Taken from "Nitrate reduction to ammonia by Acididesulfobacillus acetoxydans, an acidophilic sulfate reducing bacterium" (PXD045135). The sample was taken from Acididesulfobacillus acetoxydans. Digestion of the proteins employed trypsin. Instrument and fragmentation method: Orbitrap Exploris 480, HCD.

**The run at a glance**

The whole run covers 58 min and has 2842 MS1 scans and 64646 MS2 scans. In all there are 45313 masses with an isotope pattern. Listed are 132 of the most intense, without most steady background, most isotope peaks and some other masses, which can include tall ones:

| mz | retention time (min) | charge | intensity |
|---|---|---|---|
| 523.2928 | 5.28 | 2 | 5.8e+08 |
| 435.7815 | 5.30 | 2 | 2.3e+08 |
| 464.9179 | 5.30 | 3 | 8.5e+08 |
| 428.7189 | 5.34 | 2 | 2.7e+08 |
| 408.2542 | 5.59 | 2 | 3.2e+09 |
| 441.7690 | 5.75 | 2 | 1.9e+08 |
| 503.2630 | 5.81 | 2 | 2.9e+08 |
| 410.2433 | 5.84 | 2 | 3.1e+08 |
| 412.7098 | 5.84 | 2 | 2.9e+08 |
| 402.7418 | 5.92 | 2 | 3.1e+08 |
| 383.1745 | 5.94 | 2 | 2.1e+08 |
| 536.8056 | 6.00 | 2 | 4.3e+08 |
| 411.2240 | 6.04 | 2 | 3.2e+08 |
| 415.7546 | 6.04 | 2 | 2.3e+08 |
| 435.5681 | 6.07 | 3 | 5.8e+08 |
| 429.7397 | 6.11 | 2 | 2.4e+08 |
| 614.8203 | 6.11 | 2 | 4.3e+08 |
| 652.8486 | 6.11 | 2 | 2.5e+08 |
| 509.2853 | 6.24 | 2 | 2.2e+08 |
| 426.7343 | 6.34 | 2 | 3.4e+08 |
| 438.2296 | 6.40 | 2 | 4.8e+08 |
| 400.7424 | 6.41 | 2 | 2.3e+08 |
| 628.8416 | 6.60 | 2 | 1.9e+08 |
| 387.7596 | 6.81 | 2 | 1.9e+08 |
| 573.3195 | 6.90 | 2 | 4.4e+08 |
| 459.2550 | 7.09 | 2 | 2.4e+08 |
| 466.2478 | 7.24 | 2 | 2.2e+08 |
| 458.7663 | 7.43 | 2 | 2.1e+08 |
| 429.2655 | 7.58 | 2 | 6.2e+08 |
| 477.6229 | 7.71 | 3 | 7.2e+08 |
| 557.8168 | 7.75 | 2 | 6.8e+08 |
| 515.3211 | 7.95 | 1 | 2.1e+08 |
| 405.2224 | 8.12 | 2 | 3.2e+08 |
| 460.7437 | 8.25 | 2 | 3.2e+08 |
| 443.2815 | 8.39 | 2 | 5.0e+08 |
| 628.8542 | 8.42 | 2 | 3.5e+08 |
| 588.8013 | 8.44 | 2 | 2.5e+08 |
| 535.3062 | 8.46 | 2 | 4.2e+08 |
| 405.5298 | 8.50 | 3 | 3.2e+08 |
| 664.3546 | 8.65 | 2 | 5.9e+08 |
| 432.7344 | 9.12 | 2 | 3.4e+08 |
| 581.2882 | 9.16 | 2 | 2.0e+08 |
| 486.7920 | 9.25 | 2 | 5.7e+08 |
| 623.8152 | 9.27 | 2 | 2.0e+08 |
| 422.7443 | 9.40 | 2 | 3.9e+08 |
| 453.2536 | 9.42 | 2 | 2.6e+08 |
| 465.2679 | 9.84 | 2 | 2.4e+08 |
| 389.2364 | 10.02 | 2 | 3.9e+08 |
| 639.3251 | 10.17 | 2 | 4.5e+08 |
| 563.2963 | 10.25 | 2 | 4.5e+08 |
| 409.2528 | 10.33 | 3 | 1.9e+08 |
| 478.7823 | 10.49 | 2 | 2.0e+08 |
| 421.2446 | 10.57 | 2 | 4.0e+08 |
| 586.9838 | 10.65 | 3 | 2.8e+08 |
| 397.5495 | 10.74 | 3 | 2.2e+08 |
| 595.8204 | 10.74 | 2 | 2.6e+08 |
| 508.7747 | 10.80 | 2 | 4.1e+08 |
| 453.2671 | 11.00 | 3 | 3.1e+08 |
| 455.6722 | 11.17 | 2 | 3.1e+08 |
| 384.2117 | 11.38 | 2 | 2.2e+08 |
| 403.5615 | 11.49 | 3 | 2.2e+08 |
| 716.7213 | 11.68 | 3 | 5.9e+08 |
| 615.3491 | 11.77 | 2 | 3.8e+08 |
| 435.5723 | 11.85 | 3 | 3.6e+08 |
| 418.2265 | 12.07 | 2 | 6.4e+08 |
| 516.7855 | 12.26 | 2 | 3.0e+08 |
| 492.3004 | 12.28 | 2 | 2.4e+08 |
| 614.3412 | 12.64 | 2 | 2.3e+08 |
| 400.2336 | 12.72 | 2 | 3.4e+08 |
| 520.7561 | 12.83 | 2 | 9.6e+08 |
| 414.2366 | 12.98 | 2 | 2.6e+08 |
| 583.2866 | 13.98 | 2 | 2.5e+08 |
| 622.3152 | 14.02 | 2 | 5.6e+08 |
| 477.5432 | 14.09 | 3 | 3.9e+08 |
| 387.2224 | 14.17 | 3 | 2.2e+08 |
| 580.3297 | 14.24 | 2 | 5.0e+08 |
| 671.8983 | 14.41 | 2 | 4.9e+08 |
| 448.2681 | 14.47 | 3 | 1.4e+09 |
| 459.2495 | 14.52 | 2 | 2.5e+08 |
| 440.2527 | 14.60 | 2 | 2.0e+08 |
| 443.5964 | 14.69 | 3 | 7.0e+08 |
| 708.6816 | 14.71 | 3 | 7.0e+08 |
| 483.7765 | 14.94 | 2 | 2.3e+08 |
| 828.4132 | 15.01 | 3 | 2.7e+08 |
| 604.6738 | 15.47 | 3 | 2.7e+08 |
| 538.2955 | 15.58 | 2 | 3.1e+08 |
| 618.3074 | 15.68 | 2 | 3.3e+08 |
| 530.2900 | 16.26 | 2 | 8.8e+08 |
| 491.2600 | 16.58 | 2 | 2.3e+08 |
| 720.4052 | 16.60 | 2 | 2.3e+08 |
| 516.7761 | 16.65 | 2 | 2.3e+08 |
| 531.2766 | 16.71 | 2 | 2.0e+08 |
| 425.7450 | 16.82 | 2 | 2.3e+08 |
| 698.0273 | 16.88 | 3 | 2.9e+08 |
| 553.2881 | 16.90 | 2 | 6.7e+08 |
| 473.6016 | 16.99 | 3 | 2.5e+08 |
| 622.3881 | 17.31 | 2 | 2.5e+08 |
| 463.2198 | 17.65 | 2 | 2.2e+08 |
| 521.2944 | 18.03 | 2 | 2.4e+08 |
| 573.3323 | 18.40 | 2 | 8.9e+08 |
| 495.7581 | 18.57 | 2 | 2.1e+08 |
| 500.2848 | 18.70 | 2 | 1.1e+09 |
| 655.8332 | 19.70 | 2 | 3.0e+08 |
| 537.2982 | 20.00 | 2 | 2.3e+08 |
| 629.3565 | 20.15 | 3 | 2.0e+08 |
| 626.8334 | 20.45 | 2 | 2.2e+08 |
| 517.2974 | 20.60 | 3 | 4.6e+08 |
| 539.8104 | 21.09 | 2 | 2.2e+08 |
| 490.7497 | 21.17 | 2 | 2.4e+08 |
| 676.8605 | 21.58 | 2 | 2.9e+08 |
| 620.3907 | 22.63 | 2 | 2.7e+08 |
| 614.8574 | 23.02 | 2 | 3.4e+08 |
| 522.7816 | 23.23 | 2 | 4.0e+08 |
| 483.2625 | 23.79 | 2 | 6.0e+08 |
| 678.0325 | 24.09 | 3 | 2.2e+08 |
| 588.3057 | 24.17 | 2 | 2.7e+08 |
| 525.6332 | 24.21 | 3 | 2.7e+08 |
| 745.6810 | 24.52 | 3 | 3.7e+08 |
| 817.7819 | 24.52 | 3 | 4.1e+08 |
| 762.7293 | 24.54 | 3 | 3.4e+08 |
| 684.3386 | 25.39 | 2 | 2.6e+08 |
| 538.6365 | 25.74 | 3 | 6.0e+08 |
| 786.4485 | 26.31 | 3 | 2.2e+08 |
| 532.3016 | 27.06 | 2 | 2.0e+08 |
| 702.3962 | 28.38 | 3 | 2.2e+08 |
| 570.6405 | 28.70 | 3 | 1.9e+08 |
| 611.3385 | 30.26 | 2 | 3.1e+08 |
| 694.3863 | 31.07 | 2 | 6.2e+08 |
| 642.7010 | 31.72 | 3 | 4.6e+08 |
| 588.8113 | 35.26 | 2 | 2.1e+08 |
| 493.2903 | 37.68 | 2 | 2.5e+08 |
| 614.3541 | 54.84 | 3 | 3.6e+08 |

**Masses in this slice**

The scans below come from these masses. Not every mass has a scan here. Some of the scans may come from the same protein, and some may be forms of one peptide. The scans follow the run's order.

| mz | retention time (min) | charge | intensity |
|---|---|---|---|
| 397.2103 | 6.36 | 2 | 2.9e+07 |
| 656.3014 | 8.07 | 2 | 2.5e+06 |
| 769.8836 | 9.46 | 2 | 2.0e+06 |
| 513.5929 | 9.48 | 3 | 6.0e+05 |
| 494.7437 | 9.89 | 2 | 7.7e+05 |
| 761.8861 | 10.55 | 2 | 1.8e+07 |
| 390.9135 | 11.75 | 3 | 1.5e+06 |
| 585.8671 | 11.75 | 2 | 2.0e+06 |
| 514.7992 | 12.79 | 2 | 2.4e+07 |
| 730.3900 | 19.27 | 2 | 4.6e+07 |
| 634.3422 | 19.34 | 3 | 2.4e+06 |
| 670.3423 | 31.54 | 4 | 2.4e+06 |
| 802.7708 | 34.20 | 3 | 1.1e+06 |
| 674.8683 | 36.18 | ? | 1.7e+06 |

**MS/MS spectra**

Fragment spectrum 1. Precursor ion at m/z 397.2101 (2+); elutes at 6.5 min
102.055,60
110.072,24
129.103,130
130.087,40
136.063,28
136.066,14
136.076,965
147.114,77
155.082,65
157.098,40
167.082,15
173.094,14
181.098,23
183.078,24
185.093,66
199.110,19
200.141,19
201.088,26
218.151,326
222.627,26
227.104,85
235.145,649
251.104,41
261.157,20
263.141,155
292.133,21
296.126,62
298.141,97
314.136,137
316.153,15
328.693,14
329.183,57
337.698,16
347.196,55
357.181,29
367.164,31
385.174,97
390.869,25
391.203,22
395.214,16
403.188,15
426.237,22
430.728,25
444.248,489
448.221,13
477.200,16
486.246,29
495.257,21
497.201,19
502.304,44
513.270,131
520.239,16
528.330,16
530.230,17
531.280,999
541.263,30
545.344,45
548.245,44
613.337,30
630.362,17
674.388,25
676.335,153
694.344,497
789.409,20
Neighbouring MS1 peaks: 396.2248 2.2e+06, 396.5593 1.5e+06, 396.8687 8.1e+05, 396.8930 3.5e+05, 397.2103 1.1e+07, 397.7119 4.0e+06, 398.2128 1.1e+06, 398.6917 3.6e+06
Assignment: VYSPEAK
Reliability: 99%
Source protein: Aminotransferase (DEACI_1965, A0A8S0VXT4)
Annotated peaks: 147.114 = y_1, 218.151 = y_2, 347.196 = y_3, 444.248 = y_4, 222.627 = y_4^2, 531.280 = y_5, 694.344 = y_6, 263.141 = b_2, 129.103 = y_1-H2O, 130.087 = y_1-NH3, 200.141 = y_2-H2O, 329.183 = y_3-H2O, 426.237 = y_4-H2O, 513.270 = y_5-H2O, 676.335 = y_6-H2O, 235.145 = a_2, 157.098 = internal-SP-CO, 167.082 = internal-SP-H2O, 173.094 = internal-EA-CO, 183.078 = internal-EA-H2O, 185.093 = internal-SP, 199.110 = internal-PE-CO, 201.088 = internal-EA, 227.104 = internal-PE, 251.104 = internal-YS, 296.126 = internal-SPE-H2O, 298.141 = internal-PEA, 314.136 = internal-SPE, 385.174 = internal-SPEA, 477.200 = internal-YSPE, 102.055 = imm E, 136.076 = imm Y

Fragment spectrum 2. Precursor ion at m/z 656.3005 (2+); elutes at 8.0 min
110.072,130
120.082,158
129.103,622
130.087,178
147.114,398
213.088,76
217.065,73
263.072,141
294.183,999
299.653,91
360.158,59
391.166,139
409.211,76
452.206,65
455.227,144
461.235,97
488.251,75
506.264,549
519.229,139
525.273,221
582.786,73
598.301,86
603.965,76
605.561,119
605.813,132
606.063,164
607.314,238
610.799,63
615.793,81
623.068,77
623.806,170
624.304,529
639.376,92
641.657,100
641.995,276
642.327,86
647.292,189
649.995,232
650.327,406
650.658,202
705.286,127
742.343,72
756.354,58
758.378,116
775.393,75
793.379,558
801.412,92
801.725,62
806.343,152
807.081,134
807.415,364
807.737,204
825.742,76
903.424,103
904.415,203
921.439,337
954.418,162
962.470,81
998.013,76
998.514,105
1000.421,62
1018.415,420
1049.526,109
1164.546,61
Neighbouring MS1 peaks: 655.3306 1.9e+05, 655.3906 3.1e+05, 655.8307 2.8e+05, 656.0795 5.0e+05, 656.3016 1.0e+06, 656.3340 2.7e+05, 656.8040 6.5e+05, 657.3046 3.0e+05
Assignment: M[Oxidation]DKQGETPDFK
Reliability: 99%
Source protein: Iron-sulfur cluster carrier protein (DEACI_2121, A0A8S0WNR6)
Annotated peaks: 147.114 = y_1, 294.183 = y_2, 409.211 = y_3, 506.264 = y_4, 607.314 = y_5, 793.379 = y_7, 921.439 = y_8, 1049.526 = y_9, 525.273 = y_9^2, 1164.546 = y_10, 582.786 = y_10^2, 263.072 = b_2, 391.166 = b_3, 519.229 = b_4, 705.286 = b_6, 806.343 = b_7, 452.206 = b_8^2, 1018.415 = b_9, 129.103 = y_1-H2O, 130.087 = y_1-NH3, 488.251 = y_4-H2O, 903.424 = y_8-H2O, 904.415 = y_8-NH3, 455.227 = b_4-CH4SO, 742.343 = b_7-CH4SO, 954.418 = b_9-CH4SO, 1000.421 = b_9-H2O, 624.304 = parent-CH4SO^2, 647.292 = parent-H2O^2, 213.088 = internal-PD, 360.158 = internal-PDF, 120.082 = imm F

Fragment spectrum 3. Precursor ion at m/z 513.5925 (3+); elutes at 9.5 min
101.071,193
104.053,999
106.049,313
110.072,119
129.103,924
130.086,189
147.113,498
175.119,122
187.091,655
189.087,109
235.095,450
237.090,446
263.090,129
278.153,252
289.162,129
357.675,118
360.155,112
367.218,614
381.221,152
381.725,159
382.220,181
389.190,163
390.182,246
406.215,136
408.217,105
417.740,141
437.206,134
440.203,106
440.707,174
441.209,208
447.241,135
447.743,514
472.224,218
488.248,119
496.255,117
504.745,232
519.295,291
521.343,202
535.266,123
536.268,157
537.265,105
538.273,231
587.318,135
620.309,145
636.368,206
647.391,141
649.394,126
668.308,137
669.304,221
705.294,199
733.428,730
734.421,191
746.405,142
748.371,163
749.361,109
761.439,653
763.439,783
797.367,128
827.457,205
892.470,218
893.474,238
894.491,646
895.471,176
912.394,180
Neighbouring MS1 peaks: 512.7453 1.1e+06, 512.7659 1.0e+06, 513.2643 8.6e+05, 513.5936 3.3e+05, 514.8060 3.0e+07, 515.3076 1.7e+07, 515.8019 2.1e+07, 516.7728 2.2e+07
Against scan 2, the neutral mass is about 227.17 Da heavier. The peaks in common include scan 2's b_6 and y_1. Shifted by that mass: that scan's y_2 to 521.343 (y_4 here), y_3 to 636.368 (y_5 here), y_4 to 733.428 (y_6 here).
Assignment: M[Oxidation]DKQGETPDFKVK
Reliability: 90%
Source protein: Iron-sulfur cluster carrier protein (DEACI_2121, A0A8S0WNR6)
Annotated peaks: 147.113 = y_1, 521.343 = y_4, 636.368 = y_5, 733.428 = y_6, 367.218 = y_6^2, 417.740 = y_7^2, 705.294 = b_6, 129.103 = y_1-H2O, 130.086 = y_1-NH3, 360.155 = internal-PDF, 488.248 = internal-PDFK, 587.318 = internal-PDFKV, 101.071 = imm Q, 104.053 = imm M

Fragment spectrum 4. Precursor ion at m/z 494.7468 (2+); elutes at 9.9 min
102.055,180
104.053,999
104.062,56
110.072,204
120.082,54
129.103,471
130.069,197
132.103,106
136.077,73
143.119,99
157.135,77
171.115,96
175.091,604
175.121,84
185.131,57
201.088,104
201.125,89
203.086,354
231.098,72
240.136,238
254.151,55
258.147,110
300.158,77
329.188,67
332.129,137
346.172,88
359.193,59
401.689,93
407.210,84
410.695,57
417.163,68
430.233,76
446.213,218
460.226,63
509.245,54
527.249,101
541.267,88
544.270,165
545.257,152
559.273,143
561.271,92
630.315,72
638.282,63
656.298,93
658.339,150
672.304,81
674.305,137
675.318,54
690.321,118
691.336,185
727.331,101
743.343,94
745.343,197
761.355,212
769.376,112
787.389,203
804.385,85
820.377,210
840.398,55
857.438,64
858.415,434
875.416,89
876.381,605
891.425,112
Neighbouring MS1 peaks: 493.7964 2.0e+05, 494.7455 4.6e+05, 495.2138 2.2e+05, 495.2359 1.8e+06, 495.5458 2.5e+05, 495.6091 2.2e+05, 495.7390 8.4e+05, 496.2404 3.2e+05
Assignment: unidentified

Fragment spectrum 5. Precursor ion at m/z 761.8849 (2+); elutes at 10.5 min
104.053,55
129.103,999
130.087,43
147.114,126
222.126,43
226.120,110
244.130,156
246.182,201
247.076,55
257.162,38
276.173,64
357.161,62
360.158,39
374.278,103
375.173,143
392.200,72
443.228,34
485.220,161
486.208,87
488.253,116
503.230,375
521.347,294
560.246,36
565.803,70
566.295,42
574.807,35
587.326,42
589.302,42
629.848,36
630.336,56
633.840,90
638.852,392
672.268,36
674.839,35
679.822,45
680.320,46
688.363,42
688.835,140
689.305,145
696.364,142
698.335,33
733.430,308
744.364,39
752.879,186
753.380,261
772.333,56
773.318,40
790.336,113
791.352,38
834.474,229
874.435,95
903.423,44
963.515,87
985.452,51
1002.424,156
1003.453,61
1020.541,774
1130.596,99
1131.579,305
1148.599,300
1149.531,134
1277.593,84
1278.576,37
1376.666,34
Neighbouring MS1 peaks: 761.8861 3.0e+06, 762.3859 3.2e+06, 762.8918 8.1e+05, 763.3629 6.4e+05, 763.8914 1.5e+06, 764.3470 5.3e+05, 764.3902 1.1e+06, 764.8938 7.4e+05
Relative to scan 3, this peptide measures about 16.00 Da lighter. Shared peaks include that scan's y_1, y_4 and y_6. Shifted by that mass: scan 3's b_6 to 689.305.
Assignment: MDKQGETPDFKVK
Reliability: 99%
Source protein: Iron-sulfur cluster carrier protein (DEACI_2121, A0A8S0WNR6)
Annotated peaks: 147.114 = y_1, 246.182 = y_2, 374.278 = y_3, 521.347 = y_4, 733.430 = y_6, 834.474 = y_7, 963.515 = y_8, 1020.541 = y_9, 1148.599 = y_10, 574.807 = y_10^2, 638.852 = y_11^2, 696.364 = y_12^2, 247.076 = b_2, 375.173 = b_3, 503.230 = b_4, 560.246 = b_5, 689.305 = b_6, 790.336 = b_7, 1002.424 = b_9, 1277.593 = b_11, 1376.666 = b_12, 688.835 = b_12^2, 129.103 = y_1-H2O, 130.087 = y_1-NH3, 1130.596 = y_10-H2O, 1131.579 = y_10-NH3, 565.803 = y_10-H2O^2, 566.295 = y_10-NH3^2, 629.848 = y_11-H2O^2, 630.336 = y_11-NH3^2, 357.161 = b_3-H2O, 485.220 = b_4-H2O, 486.208 = b_4-NH3, 672.268 = b_6-NH3, 772.333 = b_7-H2O, 773.318 = b_7-NH3, 679.822 = b_12-H2O^2, 680.320 = b_12-NH3^2, 752.879 = parent-H2O^2, 753.380 = parent-NH3^2, 244.130 = internal-DK, 257.162 = internal-KQ, 276.173 = internal-FK, 360.158 = internal-PDF, 443.228 = internal-KQGE, 488.253 = internal-PDFK, 587.326 = internal-PDFKV, 104.053 = imm M

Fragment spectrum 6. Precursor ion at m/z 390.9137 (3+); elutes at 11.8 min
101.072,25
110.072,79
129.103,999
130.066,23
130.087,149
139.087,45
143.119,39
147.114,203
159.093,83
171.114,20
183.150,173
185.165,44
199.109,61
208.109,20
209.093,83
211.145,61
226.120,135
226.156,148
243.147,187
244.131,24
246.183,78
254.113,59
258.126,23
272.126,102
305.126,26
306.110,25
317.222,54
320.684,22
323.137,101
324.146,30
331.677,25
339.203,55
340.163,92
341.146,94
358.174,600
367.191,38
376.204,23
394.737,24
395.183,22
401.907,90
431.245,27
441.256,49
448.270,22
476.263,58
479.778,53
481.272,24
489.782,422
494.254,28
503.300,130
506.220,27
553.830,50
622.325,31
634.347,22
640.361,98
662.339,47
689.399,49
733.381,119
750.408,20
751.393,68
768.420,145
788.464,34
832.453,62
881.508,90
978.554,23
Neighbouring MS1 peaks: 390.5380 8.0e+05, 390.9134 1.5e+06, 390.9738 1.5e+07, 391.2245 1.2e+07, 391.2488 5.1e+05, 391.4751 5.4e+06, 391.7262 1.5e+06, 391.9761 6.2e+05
Assignment: VIGIVSGKGGVGK
Reliability: 90%
Source protein: Iron-sulfur cluster carrier protein (DEACI_2121, A0A8S0WNR6)
Annotated peaks: 147.114 = y_1, 689.399 = y_8, 788.464 = y_9, 394.737 = y_9^2, 129.103 = y_1-H2O, 130.087 = y_1-NH3, 185.165 = a_2
Probable co-eluting peptide: NKDPKPLQHWAVK/4 at m/z 390.97, with 243.147 = b_2, 246.183 = y_2, 317.222 = y_3, 358.174 = b_3, 503.300 = y_4, 640.361 = y_5, 768.420 = y_6, 881.508 = y_7, 978.554 = y_8

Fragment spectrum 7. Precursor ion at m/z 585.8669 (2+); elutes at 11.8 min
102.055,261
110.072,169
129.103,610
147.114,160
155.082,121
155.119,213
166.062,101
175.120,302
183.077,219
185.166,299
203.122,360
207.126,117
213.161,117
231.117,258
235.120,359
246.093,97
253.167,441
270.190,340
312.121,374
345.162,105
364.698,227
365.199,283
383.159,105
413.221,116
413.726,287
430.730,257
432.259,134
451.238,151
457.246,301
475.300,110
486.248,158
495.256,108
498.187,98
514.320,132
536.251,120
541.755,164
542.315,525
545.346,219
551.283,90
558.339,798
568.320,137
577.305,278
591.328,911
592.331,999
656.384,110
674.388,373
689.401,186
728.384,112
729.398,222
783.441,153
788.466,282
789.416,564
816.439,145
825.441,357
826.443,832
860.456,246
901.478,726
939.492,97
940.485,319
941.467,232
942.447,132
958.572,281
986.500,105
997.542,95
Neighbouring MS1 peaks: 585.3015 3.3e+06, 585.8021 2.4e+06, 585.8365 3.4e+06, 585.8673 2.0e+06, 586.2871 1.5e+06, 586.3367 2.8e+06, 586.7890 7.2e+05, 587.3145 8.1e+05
Same neutral mass as scan 6, at another charge and at about the same time. Recurring here: that scan's y_1, y_8 and y_9.
Assignment: VIGIVSGKGGVGK
Reliability: 90%
Source protein: Iron-sulfur cluster carrier protein (DEACI_2121, A0A8S0WNR6)
Annotated peaks: 147.114 = y_1, 545.346 = y_6, 689.401 = y_8, 788.466 = y_9, 958.572 = y_11, 213.161 = b_2, 129.103 = y_1-H2O, 475.300 = b_11-H2O^2, 185.166 = a_2
Probable co-eluting peptide: VMNPHPFTAR/2 at m/z 585.30, with 175.120 = y_1, 231.117 = b_2, 345.162 = b_3, 591.328 = y_5, 728.384 = y_6, 825.441 = y_7

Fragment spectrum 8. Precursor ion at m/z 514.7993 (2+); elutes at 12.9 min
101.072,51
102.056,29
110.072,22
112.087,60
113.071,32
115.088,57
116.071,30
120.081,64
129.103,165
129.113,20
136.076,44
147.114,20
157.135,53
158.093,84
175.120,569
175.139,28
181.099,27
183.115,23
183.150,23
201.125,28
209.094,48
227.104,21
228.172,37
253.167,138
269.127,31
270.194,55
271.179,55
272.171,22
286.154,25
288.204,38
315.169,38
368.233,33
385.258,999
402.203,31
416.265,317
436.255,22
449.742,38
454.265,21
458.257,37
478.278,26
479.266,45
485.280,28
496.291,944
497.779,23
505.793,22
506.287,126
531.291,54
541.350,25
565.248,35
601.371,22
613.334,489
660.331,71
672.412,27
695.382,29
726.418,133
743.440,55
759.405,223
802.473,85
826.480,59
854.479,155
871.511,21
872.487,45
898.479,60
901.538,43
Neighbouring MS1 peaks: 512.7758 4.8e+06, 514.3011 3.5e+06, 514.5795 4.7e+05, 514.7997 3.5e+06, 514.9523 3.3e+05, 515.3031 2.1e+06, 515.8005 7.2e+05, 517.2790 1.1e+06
Assignment: LRVEDLQR
Reliability: 99%
Source protein: Aminotransferase (DEACI_1965, A0A8S0VXT4)
Annotated peaks: 175.120 = y_1, 416.265 = y_3, 531.291 = y_4, 660.331 = y_5, 759.405 = y_6, 458.257 = y_7^2, 270.194 = b_2, 613.334 = b_5, 726.418 = b_6, 854.479 = b_7, 158.093 = y_1-NH3, 286.154 = y_2-NH3, 898.479 = y_7-NH3, 449.742 = y_7-NH3^2, 253.167 = b_2-NH3, 826.480 = a_7, 505.793 = parent-H2O^2, 506.287 = parent-NH3^2, 101.072 = imm Q, 102.056 = imm E, 112.087 = imm R-NH3, 129.113 = imm R

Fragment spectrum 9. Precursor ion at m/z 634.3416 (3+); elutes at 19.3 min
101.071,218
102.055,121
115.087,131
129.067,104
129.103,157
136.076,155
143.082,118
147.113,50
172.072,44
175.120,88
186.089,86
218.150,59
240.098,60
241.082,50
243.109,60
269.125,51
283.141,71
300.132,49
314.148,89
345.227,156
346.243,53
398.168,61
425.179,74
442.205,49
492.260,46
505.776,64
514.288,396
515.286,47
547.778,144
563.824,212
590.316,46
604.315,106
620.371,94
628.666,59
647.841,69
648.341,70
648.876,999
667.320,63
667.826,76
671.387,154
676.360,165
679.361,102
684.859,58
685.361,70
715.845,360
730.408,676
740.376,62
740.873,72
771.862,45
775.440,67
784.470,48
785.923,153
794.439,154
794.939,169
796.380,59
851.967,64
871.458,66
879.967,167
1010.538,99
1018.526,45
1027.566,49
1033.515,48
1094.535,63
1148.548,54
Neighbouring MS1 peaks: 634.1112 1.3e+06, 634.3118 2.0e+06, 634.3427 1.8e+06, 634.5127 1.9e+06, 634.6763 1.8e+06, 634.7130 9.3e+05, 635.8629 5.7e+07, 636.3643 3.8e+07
Assignment: AAGNQYGLVPVQSRDGIR
Reliability: 99%
Source protein: Iron-sulfur cluster carrier protein (DEACI_2121, A0A8S0WNR6)
Annotated peaks: 175.120 = y_1, 345.227 = y_3, 1027.566 = y_9, 514.288 = y_9^2, 563.824 = y_10^2, 620.371 = y_11^2, 648.876 = y_12^2, 730.408 = y_13^2, 794.439 = y_14^2, 879.967 = y_16^2, 143.082 = b_2, 314.148 = b_4, 442.205 = b_5, 1010.538 = y_9-NH3, 505.776 = y_9-NH3^2, 785.923 = y_14-NH3^2, 871.458 = y_16-NH3^2, 425.179 = b_5-NH3, 115.087 = a_2, 628.666 = parent-NH3^3, 129.067 = internal-AG, 172.072 = internal-GN, 243.109 = internal-NQ, 300.132 = internal-GNQ, 101.071 = imm Q, 136.076 = imm Y, 794.939 = y_14^2 13C
Probable co-eluting peptide: YGKFHYLGQLSGQEQPGQDEEVSQDKAK/5 at m/z 634.11, with 147.113 = y_1, 218.150 = y_2, 775.440 = y_7, 796.380 = b_6, 1033.515 = y_9, 1148.548 = y_10

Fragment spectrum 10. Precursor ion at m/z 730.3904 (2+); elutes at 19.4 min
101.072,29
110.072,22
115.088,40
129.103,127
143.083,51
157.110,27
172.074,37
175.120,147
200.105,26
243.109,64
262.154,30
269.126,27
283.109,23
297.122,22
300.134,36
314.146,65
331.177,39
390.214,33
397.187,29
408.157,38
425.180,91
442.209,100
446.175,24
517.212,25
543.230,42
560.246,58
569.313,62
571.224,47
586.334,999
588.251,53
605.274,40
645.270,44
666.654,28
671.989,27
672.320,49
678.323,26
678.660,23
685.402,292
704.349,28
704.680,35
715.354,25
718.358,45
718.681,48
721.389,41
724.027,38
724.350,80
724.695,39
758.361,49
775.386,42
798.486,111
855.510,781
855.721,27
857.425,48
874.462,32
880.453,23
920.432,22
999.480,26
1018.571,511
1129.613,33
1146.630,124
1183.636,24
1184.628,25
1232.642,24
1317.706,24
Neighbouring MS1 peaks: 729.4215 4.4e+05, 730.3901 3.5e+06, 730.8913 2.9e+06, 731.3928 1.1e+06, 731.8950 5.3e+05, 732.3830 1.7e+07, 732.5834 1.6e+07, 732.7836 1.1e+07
Against scan 9, this peptide measures about 441.24 Da lighter. The peaks in common include that scan's b_2, b_4, b_5 and y_1. Moved by the same mass: scan 9's y_9 to 586.334 (y_5 here).
Assignment: AAGNQYGLVPVQSR
Reliability: 99%
Source protein: Iron-sulfur cluster carrier protein (DEACI_2121, A0A8S0WNR6)
Annotated peaks: 175.120 = y_1, 262.154 = y_2, 390.214 = y_3, 586.334 = y_5, 685.402 = y_6, 798.486 = y_7, 855.510 = y_8, 1018.571 = y_9, 1146.630 = y_10, 1317.706 = y_12, 143.083 = b_2, 200.105 = b_3, 314.146 = b_4, 442.209 = b_5, 605.274 = b_6, 775.386 = b_8, 874.462 = b_9, 157.110 = y_1-H2O, 569.313 = y_5-NH3, 1129.613 = y_10-NH3, 297.122 = b_4-NH3, 425.180 = b_5-NH3, 588.251 = b_6-NH3, 645.270 = b_7-NH3, 758.361 = b_8-NH3, 857.425 = b_9-NH3, 115.088 = a_2, 721.389 = parent-H2O^2, 172.074 = internal-GN, 243.109 = internal-NQ, 300.134 = internal-GNQ, 101.072 = imm Q

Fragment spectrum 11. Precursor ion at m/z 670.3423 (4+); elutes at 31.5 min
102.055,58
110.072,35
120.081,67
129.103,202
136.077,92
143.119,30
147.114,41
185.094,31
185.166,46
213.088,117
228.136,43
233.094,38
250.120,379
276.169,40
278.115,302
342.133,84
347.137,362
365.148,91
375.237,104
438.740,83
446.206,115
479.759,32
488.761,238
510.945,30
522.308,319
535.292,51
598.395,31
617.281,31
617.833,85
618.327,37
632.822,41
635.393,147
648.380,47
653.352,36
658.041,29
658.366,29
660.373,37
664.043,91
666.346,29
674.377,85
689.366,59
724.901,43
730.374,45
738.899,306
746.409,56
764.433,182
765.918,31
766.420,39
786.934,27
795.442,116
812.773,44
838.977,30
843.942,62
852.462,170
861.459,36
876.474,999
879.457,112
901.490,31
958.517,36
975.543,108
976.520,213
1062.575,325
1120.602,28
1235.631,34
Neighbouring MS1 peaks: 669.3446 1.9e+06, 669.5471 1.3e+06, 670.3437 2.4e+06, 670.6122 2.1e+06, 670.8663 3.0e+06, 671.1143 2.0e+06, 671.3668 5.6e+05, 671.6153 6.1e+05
Assignment: not identified
Seems to contain ions of: NYSVPMIGSMIK/2 at m/z 670.34, with 147.114 = y_1, 278.115 = b_2, 365.148 = b_3, 535.292 = y_5, 648.380 = y_6, 876.474 = y_8, 975.543 = y_9, 1062.575 = y_10

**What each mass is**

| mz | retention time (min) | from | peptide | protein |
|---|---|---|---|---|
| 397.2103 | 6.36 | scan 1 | VYSPEAK | Aminotransferase (A0A8S0VXT4) |
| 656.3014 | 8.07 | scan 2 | M[Oxidation]DKQGETPDFK | Iron-sulfur cluster carrier protein (A0A8S0WNR6) |
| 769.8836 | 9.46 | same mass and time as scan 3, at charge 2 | M[Oxidation]DKQGETPDFKVK | Iron-sulfur cluster carrier protein (A0A8S0WNR6) |
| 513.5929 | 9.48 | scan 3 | M[Oxidation]DKQGETPDFKVK | Iron-sulfur cluster carrier protein (A0A8S0WNR6) |
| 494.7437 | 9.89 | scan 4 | not assigned | - |
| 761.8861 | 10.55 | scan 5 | MDKQGETPDFKVK | Iron-sulfur cluster carrier protein (A0A8S0WNR6) |
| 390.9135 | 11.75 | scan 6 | VIGIVSGKGGVGK | Iron-sulfur cluster carrier protein (A0A8S0WNR6) |
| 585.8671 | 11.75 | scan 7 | VIGIVSGKGGVGK | Iron-sulfur cluster carrier protein (A0A8S0WNR6) |
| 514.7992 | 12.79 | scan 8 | LRVEDLQR | Aminotransferase (A0A8S0VXT4) |
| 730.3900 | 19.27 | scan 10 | AAGNQYGLVPVQSR | Iron-sulfur cluster carrier protein (A0A8S0WNR6) |
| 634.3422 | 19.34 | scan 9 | AAGNQYGLVPVQSRDGIR | Iron-sulfur cluster carrier protein (A0A8S0WNR6) |
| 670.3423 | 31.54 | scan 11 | not assigned | - |
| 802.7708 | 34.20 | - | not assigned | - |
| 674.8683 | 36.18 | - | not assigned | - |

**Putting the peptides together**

- Scans 1 and 8: 2 peptides of Aminotransferase (DEACI_1965, A0A8S0VXT4). These scans cover residues 150-164 of its 386 residues.
- Scans 2, 3, 5, 6, 7, 9 and 10: 5 peptides of Iron-sulfur cluster carrier protein (DEACI_2121, A0A8S0WNR6). These scans cover residues 1-13, 23-35 and 75-92 of its 268 residues.